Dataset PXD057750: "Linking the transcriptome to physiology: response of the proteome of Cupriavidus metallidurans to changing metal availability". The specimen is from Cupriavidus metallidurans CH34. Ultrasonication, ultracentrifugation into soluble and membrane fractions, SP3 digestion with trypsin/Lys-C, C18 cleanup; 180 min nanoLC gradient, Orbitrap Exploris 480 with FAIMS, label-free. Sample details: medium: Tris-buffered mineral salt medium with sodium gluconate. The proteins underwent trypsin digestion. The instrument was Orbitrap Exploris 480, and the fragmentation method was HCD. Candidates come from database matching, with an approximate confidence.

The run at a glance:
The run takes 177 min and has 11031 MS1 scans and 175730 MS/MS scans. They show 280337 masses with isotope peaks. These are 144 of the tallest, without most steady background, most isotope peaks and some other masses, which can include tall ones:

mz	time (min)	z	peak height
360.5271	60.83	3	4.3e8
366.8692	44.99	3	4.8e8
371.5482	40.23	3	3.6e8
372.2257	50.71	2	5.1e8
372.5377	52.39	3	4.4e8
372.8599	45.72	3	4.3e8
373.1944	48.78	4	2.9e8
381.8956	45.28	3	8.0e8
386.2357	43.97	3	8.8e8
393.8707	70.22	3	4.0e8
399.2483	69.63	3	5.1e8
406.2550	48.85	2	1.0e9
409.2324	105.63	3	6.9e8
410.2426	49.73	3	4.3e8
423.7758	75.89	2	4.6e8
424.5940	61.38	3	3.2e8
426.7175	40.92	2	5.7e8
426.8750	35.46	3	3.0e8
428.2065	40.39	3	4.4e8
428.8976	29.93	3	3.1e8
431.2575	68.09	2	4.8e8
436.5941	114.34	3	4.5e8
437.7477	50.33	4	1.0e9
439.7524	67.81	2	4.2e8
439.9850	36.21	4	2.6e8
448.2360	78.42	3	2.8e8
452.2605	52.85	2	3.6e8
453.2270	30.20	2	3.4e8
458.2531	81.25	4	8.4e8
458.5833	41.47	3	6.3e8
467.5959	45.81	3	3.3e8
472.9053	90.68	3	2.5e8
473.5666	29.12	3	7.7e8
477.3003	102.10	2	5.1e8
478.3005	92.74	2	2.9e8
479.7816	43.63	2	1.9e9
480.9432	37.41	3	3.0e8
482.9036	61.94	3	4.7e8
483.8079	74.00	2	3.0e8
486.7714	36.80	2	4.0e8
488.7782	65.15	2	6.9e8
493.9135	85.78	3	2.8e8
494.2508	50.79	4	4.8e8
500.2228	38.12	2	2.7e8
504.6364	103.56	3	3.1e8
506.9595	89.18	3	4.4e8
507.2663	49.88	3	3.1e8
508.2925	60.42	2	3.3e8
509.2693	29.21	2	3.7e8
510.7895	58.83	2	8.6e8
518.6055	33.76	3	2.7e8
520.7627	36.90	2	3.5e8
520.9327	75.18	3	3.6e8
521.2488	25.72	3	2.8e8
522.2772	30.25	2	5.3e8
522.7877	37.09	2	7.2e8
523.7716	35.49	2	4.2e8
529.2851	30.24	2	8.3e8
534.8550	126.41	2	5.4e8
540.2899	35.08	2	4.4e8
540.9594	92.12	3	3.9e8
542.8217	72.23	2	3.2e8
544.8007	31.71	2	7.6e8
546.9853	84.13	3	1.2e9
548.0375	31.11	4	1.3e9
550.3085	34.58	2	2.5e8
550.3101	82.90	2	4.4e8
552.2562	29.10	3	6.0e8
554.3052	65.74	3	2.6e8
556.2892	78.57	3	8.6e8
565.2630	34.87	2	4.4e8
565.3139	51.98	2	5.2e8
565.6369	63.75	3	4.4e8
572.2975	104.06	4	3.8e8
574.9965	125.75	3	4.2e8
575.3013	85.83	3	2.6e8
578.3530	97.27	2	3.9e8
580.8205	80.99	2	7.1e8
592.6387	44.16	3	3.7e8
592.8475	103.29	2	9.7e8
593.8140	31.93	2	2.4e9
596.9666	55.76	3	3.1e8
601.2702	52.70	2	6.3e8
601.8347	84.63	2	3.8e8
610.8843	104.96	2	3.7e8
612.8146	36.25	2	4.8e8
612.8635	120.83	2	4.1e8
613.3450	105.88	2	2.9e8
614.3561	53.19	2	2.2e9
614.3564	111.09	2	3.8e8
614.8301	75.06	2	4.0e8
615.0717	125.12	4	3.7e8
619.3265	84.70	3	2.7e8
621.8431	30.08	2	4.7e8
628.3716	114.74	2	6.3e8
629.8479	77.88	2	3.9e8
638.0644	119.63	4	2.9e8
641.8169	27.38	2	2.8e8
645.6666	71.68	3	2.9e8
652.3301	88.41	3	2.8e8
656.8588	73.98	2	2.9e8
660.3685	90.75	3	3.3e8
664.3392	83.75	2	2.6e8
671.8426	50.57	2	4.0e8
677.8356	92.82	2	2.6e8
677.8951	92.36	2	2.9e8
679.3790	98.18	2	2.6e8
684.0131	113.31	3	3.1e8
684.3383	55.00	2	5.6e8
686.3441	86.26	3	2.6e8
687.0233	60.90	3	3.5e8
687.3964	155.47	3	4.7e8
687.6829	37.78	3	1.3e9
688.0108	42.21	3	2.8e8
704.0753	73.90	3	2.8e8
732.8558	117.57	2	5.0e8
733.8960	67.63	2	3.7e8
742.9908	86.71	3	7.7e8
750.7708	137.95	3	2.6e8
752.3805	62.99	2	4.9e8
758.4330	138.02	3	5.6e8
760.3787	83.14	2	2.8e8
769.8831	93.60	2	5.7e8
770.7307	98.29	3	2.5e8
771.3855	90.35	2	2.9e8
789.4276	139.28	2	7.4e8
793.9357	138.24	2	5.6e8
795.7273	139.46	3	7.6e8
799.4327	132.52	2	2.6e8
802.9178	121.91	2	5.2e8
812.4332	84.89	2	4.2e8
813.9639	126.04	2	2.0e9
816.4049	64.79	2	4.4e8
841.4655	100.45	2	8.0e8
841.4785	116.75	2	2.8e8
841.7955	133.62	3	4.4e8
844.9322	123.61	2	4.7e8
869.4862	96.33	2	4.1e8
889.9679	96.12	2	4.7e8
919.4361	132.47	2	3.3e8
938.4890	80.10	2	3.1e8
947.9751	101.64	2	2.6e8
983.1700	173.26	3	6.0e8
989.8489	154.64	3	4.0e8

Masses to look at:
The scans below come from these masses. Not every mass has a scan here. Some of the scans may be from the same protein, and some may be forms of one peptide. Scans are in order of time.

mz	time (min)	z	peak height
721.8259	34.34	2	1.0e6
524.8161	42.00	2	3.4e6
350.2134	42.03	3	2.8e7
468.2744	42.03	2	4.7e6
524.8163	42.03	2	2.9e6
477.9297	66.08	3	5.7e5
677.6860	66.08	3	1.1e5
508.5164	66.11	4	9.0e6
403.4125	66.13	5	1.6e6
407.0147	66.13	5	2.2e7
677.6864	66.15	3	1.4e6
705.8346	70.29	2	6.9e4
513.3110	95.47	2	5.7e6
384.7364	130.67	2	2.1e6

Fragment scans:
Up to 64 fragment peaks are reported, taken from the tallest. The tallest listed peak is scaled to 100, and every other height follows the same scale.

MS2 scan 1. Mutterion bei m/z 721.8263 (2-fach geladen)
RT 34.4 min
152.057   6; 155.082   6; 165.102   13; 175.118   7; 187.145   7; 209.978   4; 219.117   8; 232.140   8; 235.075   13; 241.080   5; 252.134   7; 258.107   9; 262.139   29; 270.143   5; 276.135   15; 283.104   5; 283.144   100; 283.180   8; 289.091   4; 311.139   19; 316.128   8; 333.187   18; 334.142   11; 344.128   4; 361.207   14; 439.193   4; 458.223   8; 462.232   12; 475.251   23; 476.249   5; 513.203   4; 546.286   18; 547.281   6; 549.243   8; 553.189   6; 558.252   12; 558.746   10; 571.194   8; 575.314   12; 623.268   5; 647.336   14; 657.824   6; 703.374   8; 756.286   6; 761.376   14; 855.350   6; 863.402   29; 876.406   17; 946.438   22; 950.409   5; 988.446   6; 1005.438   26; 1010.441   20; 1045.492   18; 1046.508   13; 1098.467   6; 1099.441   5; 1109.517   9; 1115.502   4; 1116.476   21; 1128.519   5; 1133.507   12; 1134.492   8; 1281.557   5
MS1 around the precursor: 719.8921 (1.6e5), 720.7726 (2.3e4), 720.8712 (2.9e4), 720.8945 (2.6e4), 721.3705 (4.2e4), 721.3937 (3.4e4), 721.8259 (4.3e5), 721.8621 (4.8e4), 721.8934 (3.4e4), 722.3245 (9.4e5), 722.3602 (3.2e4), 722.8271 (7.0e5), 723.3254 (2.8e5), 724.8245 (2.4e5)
Annotation:
175.118: y1 +R
232.140: y2 +G
333.187: y3 +T
462.232: y4 +E
575.314: y5 +L
703.374: y6 +Q
863.402: y7 +C[+57.0215]
1010.441: y8 +M[+15.9949]
1109.517: y9 +V
334.142: b3 +VSM[+15.9949]
946.438: y8-CH4SO
270.143: b3-CH4SO
316.128: b3-H2O
Proposed peptide: VSM[+15.9949]VM[+15.9949]C[+57.0215]QLETGR (prob. 99%)
Protein: Ribosomal large subunit pseudouridine synthase D (rluD, Q1LNP0)

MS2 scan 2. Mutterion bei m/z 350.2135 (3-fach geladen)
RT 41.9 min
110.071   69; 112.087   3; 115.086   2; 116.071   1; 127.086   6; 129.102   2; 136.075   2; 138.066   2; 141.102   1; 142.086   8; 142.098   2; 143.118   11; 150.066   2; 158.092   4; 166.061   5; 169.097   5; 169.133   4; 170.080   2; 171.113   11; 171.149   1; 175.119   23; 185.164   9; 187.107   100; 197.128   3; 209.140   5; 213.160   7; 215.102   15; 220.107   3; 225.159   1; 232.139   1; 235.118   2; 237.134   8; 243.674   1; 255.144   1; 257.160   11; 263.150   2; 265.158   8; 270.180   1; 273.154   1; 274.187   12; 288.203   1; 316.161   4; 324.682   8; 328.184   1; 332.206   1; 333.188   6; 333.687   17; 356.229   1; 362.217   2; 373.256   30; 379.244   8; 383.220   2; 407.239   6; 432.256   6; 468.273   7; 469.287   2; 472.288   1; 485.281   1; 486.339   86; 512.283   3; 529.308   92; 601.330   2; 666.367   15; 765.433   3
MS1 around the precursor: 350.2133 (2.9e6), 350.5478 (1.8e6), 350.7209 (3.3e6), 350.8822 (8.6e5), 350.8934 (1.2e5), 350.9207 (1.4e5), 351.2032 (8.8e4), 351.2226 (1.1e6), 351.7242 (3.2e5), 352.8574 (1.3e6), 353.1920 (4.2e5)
Annotation:
175.119: y1 +R
232.139: y2 +G
333.188: y3 +T
432.256: y4 +V
529.308: y5 +P
265.158: y5++
666.367: y6 +H
333.687: y6++
765.433: y7 +V
383.220: y7++
468.273: y9++ +GL
171.113: b2 +LG
158.092: y1-NH3
316.161: y3-NH3
512.283: y5-NH3
324.682: y6-H2O++
143.118: a2
169.133: int. PV-CO
185.164: int. LV-CO
197.128: int. PV
209.140: int. VH-CO
213.160: int. LV
235.118: int. HP
237.134: int. VH
270.180: int. GLV
407.239: int. GLVH
110.071: imm(H)
112.087: imm(R-NH3)
Proposed peptide: LGLVHPVTGR (prob. 99%)
Protein: Ribosomal large subunit pseudouridine synthase D (rluD, Q1LNP0)

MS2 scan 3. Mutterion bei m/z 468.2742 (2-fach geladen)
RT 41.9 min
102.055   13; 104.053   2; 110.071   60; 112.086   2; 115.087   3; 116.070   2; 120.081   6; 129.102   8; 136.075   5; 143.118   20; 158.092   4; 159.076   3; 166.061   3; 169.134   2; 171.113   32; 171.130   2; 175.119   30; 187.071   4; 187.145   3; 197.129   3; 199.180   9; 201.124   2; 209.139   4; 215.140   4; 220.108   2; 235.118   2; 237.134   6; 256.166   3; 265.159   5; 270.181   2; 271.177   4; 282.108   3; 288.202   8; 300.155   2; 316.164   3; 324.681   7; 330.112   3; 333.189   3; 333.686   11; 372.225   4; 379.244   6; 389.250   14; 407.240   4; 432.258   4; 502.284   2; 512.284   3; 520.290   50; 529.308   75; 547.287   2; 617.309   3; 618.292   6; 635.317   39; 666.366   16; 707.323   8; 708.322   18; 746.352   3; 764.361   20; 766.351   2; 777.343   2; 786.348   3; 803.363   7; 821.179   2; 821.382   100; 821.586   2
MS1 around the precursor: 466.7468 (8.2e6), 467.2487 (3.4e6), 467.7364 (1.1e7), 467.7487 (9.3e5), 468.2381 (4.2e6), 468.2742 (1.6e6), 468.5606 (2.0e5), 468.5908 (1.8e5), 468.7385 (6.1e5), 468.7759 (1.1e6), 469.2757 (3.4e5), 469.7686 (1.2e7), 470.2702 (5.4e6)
Compared with scan 2, the neutral mass is about 113.08 Da lighter. The two peak together, so the shorter may have broken off the longer in the ion source. Shared peaks include scan 2's y1, y3, y4, y5, y5++, y6 and y6++.
Annotation:
175.119: y1 +R
333.189: y3 +TG
432.258: y4 +V
529.308: y5 +P
265.159: y5++
666.366: y6 +H
333.686: y6++
171.113: b2 +GL
270.181: b3 +V
407.240: b4 +H
158.092: y1-NH3
316.164: y3-NH3
512.284: y5-NH3
324.681: y6-H2O++
143.118: a2
379.244: a4
159.076: int. TG
169.134: int. PV-CO
197.129: int. PV
201.124: int. VT
209.139: int. VH-CO
235.118: int. HP
237.134: int. VH
110.071: imm(H)
112.086: imm(R-NH3)
Proposed peptide: GLVHPVTGR (prob. 99%)
Protein: Ribosomal large subunit pseudouridine synthase D (rluD, Q1LNP0)

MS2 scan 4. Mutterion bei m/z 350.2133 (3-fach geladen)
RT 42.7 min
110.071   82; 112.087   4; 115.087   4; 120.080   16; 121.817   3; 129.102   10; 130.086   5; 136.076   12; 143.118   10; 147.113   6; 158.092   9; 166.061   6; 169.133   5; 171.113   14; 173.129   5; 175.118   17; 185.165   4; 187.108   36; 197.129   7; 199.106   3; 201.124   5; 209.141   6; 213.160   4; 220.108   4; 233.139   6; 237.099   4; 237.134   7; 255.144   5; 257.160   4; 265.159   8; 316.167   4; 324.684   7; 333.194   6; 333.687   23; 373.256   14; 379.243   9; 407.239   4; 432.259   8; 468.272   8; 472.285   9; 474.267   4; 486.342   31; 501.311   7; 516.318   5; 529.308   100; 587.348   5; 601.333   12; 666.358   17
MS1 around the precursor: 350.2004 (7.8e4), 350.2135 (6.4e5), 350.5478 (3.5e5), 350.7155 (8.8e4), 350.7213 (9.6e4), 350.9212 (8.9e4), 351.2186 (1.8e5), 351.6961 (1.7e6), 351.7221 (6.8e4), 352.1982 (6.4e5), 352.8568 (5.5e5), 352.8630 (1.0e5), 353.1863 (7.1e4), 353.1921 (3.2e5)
The same precursor as scan 2. The peaks in common include that scan's y1, y3, y4, y5, y5++, y6, y6++ and y9++.
Annotation:
175.118: y1 +R
333.194: y3 +TG
432.259: y4 +V
529.308: y5 +P
265.159: y5++
666.358: y6 +H
333.687: y6++
468.272: y9++ +GLV
171.113: b2 +LG
158.092: y1-NH3
316.167: y3-NH3
324.684: y6-H2O++
143.118: a2
169.133: int. PV-CO
173.129: int. VT-CO
185.165: int. LV-CO
197.129: int. PV
201.124: int. VT
209.141: int. VH-CO
213.160: int. LV
237.134: int. VH
407.239: int. GLVH
110.071: imm(H)
112.087: imm(R-NH3)
Proposed peptide: LGLVHPVTGR (prob. 99%)
Protein: Ribosomal large subunit pseudouridine synthase D (rluD, Q1LNP0)

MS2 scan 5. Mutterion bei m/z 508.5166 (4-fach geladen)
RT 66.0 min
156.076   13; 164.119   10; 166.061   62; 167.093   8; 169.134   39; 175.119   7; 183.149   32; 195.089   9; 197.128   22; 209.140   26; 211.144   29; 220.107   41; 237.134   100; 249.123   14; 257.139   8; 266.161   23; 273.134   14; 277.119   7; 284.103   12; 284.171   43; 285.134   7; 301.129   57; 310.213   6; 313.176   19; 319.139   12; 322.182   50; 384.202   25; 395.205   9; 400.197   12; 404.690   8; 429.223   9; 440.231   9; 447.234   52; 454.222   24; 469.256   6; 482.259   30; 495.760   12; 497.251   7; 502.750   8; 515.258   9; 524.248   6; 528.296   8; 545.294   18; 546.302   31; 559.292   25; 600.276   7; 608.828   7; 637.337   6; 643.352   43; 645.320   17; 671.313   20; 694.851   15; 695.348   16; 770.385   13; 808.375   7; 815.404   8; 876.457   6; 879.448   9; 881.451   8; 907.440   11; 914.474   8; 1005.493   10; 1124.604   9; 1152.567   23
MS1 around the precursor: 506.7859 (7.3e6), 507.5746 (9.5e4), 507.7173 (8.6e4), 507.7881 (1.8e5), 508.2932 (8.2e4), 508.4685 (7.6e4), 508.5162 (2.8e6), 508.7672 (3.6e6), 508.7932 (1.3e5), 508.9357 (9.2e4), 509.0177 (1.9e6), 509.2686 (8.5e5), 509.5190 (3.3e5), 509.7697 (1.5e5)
Annotation:
284.171: y2 +HK
447.234: y3 +Y
546.302: y4 +V
643.352: y5 +P
322.182: y5++
815.404: y7 +GD
914.474: y8 +V
1124.604: y10 +PL
440.231: y12+++ +GH
237.134: b2 +VH
384.202: b3 +F
600.276: b5 +ES
770.385: b7 +IG
907.440: b8 +H
454.222: b8++
502.750: b9++ +P
559.292: b10++ +L
608.828: b11++ +V
637.337: b12++ +G
694.851: b13++ +D
266.161: y2-H2O
429.223: y3-H2O
695.348: b6-H2O
209.140: a2
879.448: a8
167.093: int. GH-CO
169.134: int. PV-CO
183.149: int. PL-CO
195.089: int. GH
197.128: int. PV
211.144: int. PL
249.123: int. FE-CO
257.139: int. HF-CO
273.134: int. YH-CO
277.119: int. FE
285.134: int. HF
301.129: int. YH
310.213: int. PLV
395.205: int. SIGH
400.197: int. VYH
482.259: int. PLVGD
497.251: int. PVYH
Proposed peptide: VHFESIGHPLVGDPVYHK (prob. 99%)
Protein: Ribosomal large subunit pseudouridine synthase D (rluD, Q1LNP0)

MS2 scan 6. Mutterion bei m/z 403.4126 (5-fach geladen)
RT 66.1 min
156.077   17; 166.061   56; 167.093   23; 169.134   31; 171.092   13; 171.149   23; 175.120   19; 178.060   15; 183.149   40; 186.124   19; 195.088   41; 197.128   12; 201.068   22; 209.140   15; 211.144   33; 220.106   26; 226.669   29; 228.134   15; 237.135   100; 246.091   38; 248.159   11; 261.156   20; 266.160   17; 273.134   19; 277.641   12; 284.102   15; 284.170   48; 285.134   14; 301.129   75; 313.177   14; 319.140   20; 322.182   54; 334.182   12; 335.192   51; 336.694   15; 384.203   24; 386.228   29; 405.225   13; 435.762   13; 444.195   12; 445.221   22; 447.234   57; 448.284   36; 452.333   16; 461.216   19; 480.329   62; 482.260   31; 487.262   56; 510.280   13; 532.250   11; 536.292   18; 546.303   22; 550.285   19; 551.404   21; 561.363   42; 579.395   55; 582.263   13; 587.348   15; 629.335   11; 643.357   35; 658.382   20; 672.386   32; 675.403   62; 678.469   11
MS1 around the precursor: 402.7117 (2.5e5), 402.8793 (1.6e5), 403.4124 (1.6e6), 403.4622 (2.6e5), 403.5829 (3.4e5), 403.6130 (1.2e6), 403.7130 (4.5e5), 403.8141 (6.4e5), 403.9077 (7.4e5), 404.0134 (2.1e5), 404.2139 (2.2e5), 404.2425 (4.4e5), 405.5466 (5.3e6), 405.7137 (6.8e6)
Compared with scan 5, this peptide measures about 18.01 Da lighter. Shared peaks include that scan's b2, b3, y2, y3, y4, y5 and y5++. Shifted by that mass, divided by the ion's charge: that scan's b5 to 582.263, b8++ to 445.221, b10++ to 550.285.
Annotation:
284.170: y2 +HK
447.234: y3 +Y
546.303: y4 +V
643.357: y5 +P
322.182: y5++
237.135: b2 +VH
384.203: b3 +F
582.263: b5 +ES[-18.0106]
445.221: b8++ +IGH
550.285: b10++ +PL
266.160: y2-H2O
209.140: a2
405.225: int. IGHP
482.260: int. PLVGD
Proposed peptide: VHFES[-18.0106]IGHPLVGDPVYHK (prob. 50%); else VHFE[-18.0106]SIGHPLVGDPVYHK (prob. 30%)
The doubt is over which residue is modified.
Protein: Ribosomal large subunit pseudouridine synthase D (rluD, Q1LNP0)

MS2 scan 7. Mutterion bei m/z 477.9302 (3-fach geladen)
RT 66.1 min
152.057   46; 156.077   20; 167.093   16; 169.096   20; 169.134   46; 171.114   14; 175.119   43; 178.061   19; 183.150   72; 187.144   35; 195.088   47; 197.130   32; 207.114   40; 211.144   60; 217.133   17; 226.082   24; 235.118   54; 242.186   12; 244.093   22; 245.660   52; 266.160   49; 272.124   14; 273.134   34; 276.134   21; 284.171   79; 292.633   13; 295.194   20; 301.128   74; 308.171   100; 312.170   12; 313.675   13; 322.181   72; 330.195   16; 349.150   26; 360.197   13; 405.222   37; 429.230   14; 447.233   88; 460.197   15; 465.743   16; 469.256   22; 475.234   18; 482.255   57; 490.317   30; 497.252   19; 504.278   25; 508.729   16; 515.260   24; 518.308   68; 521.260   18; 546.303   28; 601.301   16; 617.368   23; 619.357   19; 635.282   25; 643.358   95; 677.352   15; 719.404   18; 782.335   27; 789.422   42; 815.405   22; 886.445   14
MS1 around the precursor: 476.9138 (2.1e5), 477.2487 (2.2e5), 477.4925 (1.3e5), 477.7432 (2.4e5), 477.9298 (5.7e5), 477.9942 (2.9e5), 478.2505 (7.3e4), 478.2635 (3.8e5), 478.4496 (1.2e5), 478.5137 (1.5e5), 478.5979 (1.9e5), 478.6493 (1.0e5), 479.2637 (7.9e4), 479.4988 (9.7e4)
Relative to scan 5, the neutral mass is about 599.27 Da lighter. Shared peaks include that scan's y2, y3, y4, y5, y5++ and y7. Shifted by that mass: that scan's b7 to 171.114 (b2 here), b8 to 308.171 (b3 here).
Annotation:
284.171: y2 +HK
447.233: y3 +Y
546.303: y4 +V
643.358: y5 +P
322.181: y5++
815.405: y7 +GD
171.114: b2 +IG
308.171: b3 +H
405.222: b4 +P
518.308: b5 +L
617.368: b6 +V
789.422: b8 +GD
266.160: y2-H2O
272.124: int. VGD
497.252: int. PVYH
Proposed peptide: IGHPLVGDPVYHK (prob. 99%)
Protein: Ribosomal large subunit pseudouridine synthase D (rluD, Q1LNP0)

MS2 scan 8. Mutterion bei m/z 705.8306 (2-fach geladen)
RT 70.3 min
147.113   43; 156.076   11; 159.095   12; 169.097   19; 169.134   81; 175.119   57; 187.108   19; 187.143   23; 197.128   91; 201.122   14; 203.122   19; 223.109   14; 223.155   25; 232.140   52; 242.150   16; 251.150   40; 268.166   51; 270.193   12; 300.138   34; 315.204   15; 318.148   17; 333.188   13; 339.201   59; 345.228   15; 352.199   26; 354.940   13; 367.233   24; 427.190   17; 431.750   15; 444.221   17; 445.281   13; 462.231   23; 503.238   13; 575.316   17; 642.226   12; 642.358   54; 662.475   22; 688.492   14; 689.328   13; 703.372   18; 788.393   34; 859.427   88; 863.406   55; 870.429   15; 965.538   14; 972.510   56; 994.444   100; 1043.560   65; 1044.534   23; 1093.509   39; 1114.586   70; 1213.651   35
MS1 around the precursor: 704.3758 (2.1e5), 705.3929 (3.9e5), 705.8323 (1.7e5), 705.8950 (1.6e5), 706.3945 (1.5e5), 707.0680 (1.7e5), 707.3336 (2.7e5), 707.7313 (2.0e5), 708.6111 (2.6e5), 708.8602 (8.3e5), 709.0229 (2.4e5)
Against scan 1, this peptide measures about 31.99 Da lighter. Recurring here: that scan's y1, y2, y3, y4, y5, y6 and y7.
Annotation:
175.119: y1 +R
232.140: y2 +G
333.188: y3 +T
462.231: y4 +E
575.316: y5 +L
703.372: y6 +Q
863.406: y7 +C[+57.0215]
994.444: y8 +M
1093.509: y9 +V
187.108: b2 +VS
318.148: b3 +M
444.221: y4-H2O
169.097: b2-H2O
300.138: b3-H2O
Proposed peptide: VSMVMC[+57.0215]QLETGR (prob. 99%)
Protein: Ribosomal large subunit pseudouridine synthase D (rluD, Q1LNP0)

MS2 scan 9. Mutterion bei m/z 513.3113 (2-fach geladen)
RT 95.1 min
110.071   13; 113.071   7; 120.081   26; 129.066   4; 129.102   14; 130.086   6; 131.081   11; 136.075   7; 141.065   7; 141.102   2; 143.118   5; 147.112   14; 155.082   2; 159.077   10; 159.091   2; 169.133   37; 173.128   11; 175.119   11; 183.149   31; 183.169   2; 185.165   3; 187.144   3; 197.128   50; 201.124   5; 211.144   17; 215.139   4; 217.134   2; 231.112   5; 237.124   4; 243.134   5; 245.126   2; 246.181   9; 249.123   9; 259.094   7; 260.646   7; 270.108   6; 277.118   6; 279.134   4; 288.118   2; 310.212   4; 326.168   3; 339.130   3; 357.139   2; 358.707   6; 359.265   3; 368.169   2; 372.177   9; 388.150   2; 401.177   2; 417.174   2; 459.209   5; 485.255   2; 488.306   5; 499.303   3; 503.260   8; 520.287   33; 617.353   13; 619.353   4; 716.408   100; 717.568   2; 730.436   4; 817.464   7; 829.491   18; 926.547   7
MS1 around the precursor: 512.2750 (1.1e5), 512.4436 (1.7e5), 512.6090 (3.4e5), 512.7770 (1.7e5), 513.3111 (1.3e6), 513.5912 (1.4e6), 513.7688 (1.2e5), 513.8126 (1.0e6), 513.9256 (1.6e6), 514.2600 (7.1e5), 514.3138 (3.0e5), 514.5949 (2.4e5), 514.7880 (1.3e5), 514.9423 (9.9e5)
Annotation:
175.119: y1 +R
520.287: y4 +PFT
260.646: y4++
619.353: y5 +V
716.408: y6 +P
358.707: y6++
829.491: y7 +L
926.547: y8 +P
197.128: b2 +VP
310.212: b3 +L
503.260: y4-NH3
169.133: a2
183.149: int. PL-CO
211.144: int. PL
217.134: int. PF-CO
231.112: int. FT-H2O
245.126: int. PF
249.123: int. FT
120.081: imm(F)
Proposed peptide: VPLPVPFTR (prob. 99%)
Protein: Ribosomal large subunit pseudouridine synthase D (rluD, Q1LNP0)

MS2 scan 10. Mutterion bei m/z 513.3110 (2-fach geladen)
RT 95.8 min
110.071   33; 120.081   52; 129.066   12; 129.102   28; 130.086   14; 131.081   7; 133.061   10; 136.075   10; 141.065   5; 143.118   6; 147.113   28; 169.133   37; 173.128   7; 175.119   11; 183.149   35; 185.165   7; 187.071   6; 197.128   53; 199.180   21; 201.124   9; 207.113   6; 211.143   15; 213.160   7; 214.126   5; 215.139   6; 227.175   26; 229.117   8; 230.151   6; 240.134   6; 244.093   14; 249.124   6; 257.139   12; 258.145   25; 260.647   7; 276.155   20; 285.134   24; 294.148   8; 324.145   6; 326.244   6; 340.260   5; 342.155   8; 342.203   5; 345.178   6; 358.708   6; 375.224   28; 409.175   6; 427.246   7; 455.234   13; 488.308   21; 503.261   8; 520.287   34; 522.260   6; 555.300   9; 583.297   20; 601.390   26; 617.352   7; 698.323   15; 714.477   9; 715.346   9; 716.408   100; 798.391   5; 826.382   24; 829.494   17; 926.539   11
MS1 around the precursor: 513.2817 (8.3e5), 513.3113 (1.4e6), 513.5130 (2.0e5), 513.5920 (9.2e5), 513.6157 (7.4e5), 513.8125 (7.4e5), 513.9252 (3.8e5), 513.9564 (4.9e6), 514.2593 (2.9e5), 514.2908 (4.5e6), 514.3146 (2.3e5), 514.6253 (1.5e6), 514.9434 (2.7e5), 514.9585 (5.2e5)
The same precursor as scan 9. Recurring here: that scan's b2, y1, y4, y4++, y6, y6++, y7 and y8.
Annotation:
175.119: y1 +R
520.287: y4 +PFT
260.647: y4++
716.408: y6 +PV
358.708: y6++
829.494: y7 +L
926.539: y8 +P
197.128: b2 +VP
503.261: y4-NH3
169.133: a2
120.081: imm(F)
Proposed peptide: VPLPVPFTR (prob. 99%)
Protein: Ribosomal large subunit pseudouridine synthase D (rluD, Q1LNP0)
Probably co-isolated: HFGIGADQILIVEK, 3+, precursor 513.96. Ions: y1 147.113, y2 276.155, b2 285.134, b3 342.155, y3 375.224, y4 488.308, b6 583.297, y5 601.390, b7 698.323, y6 714.477, b8 826.382

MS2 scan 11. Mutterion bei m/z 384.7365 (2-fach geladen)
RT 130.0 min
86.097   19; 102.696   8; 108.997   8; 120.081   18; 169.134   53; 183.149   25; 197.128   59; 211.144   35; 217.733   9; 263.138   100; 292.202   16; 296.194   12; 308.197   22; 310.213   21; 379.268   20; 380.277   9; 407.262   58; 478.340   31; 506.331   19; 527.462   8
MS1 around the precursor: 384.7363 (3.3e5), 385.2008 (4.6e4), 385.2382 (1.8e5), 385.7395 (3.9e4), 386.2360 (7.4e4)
Compared with scan 9, this peptide measures about 257.15 Da lighter. Shared peaks include scan 9's b2 and b3. Moved by the same mass: that scan's y4 to 263.138 (y2 here).
Annotation:
263.138: y2 +PF
197.128: b2 +VP
310.213: b3 +L
407.262: b4 +P
506.331: b5 +V
292.202: b3-H2O
169.134: a2
379.268: a4
478.340: a5
183.149: int. PL-CO
211.144: int. PL
308.197: int. PLP
86.097: imm(L/I)
120.081: imm(F)
Proposed peptide: VPLPVPF (prob. 85%)
Protein: Ribosomal large subunit pseudouridine synthase D (rluD, Q1LNP0)

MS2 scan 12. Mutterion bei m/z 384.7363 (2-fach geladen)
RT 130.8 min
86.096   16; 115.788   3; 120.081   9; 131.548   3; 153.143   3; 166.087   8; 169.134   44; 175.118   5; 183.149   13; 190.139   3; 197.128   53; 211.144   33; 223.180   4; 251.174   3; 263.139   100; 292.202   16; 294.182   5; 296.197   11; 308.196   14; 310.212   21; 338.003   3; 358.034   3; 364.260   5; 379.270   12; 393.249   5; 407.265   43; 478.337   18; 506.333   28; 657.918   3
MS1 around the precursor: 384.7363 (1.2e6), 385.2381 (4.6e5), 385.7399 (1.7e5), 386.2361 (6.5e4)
The same precursor as scan 11. The peaks in common include scan 11's b2, b3, b4, b5 and y2.
Annotation:
166.087: y1 +F
263.139: y2 +P
197.128: b2 +VP
310.212: b3 +L
407.265: b4 +P
506.333: b5 +V
292.202: b3-H2O
169.134: a2
379.270: a4
478.337: a5
183.149: int. PL-CO
211.144: int. PL
294.182: int. PVP
308.196: int. PLP
86.096: imm(L/I)
120.081: imm(F)
Proposed peptide: VPLPVPF (prob. 95%)
Protein: Ribosomal large subunit pseudouridine synthase D (rluD, Q1LNP0)

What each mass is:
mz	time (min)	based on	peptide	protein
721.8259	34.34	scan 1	VSM[+15.9949]VM[+15.9949]C[+57.0215]QLETGR	rluD
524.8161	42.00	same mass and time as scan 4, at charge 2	LGLVHPVTGR	rluD
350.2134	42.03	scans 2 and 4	LGLVHPVTGR	rluD
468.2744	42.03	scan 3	GLVHPVTGR	rluD
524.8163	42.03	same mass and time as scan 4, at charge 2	LGLVHPVTGR	rluD
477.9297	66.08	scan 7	IGHPLVGDPVYHK	rluD
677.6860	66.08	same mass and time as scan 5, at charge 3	VHFESIGHPLVGDPVYHK	rluD
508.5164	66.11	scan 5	VHFESIGHPLVGDPVYHK	rluD
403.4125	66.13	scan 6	VHFES[-18.0106]IGHPLVGDPVYHK (site uncertain)	rluD
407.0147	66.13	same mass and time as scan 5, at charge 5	VHFESIGHPLVGDPVYHK	rluD
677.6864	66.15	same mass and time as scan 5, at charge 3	VHFESIGHPLVGDPVYHK	rluD
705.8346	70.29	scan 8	VSMVMC[+57.0215]QLETGR	rluD
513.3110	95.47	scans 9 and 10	VPLPVPFTR	rluD
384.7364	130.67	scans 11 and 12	VPLPVPF	rluD

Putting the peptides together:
- Scans 1, 2, 3, 4, 5, 6, 7, 8, 9, 10, 11 and 12: 7 peptides of Ribosomal large subunit pseudouridine synthase D (rluD, Q1LNP0). These scans cover residues 278-289, 295-312, 324-332 and 340-349 of its 403 residues.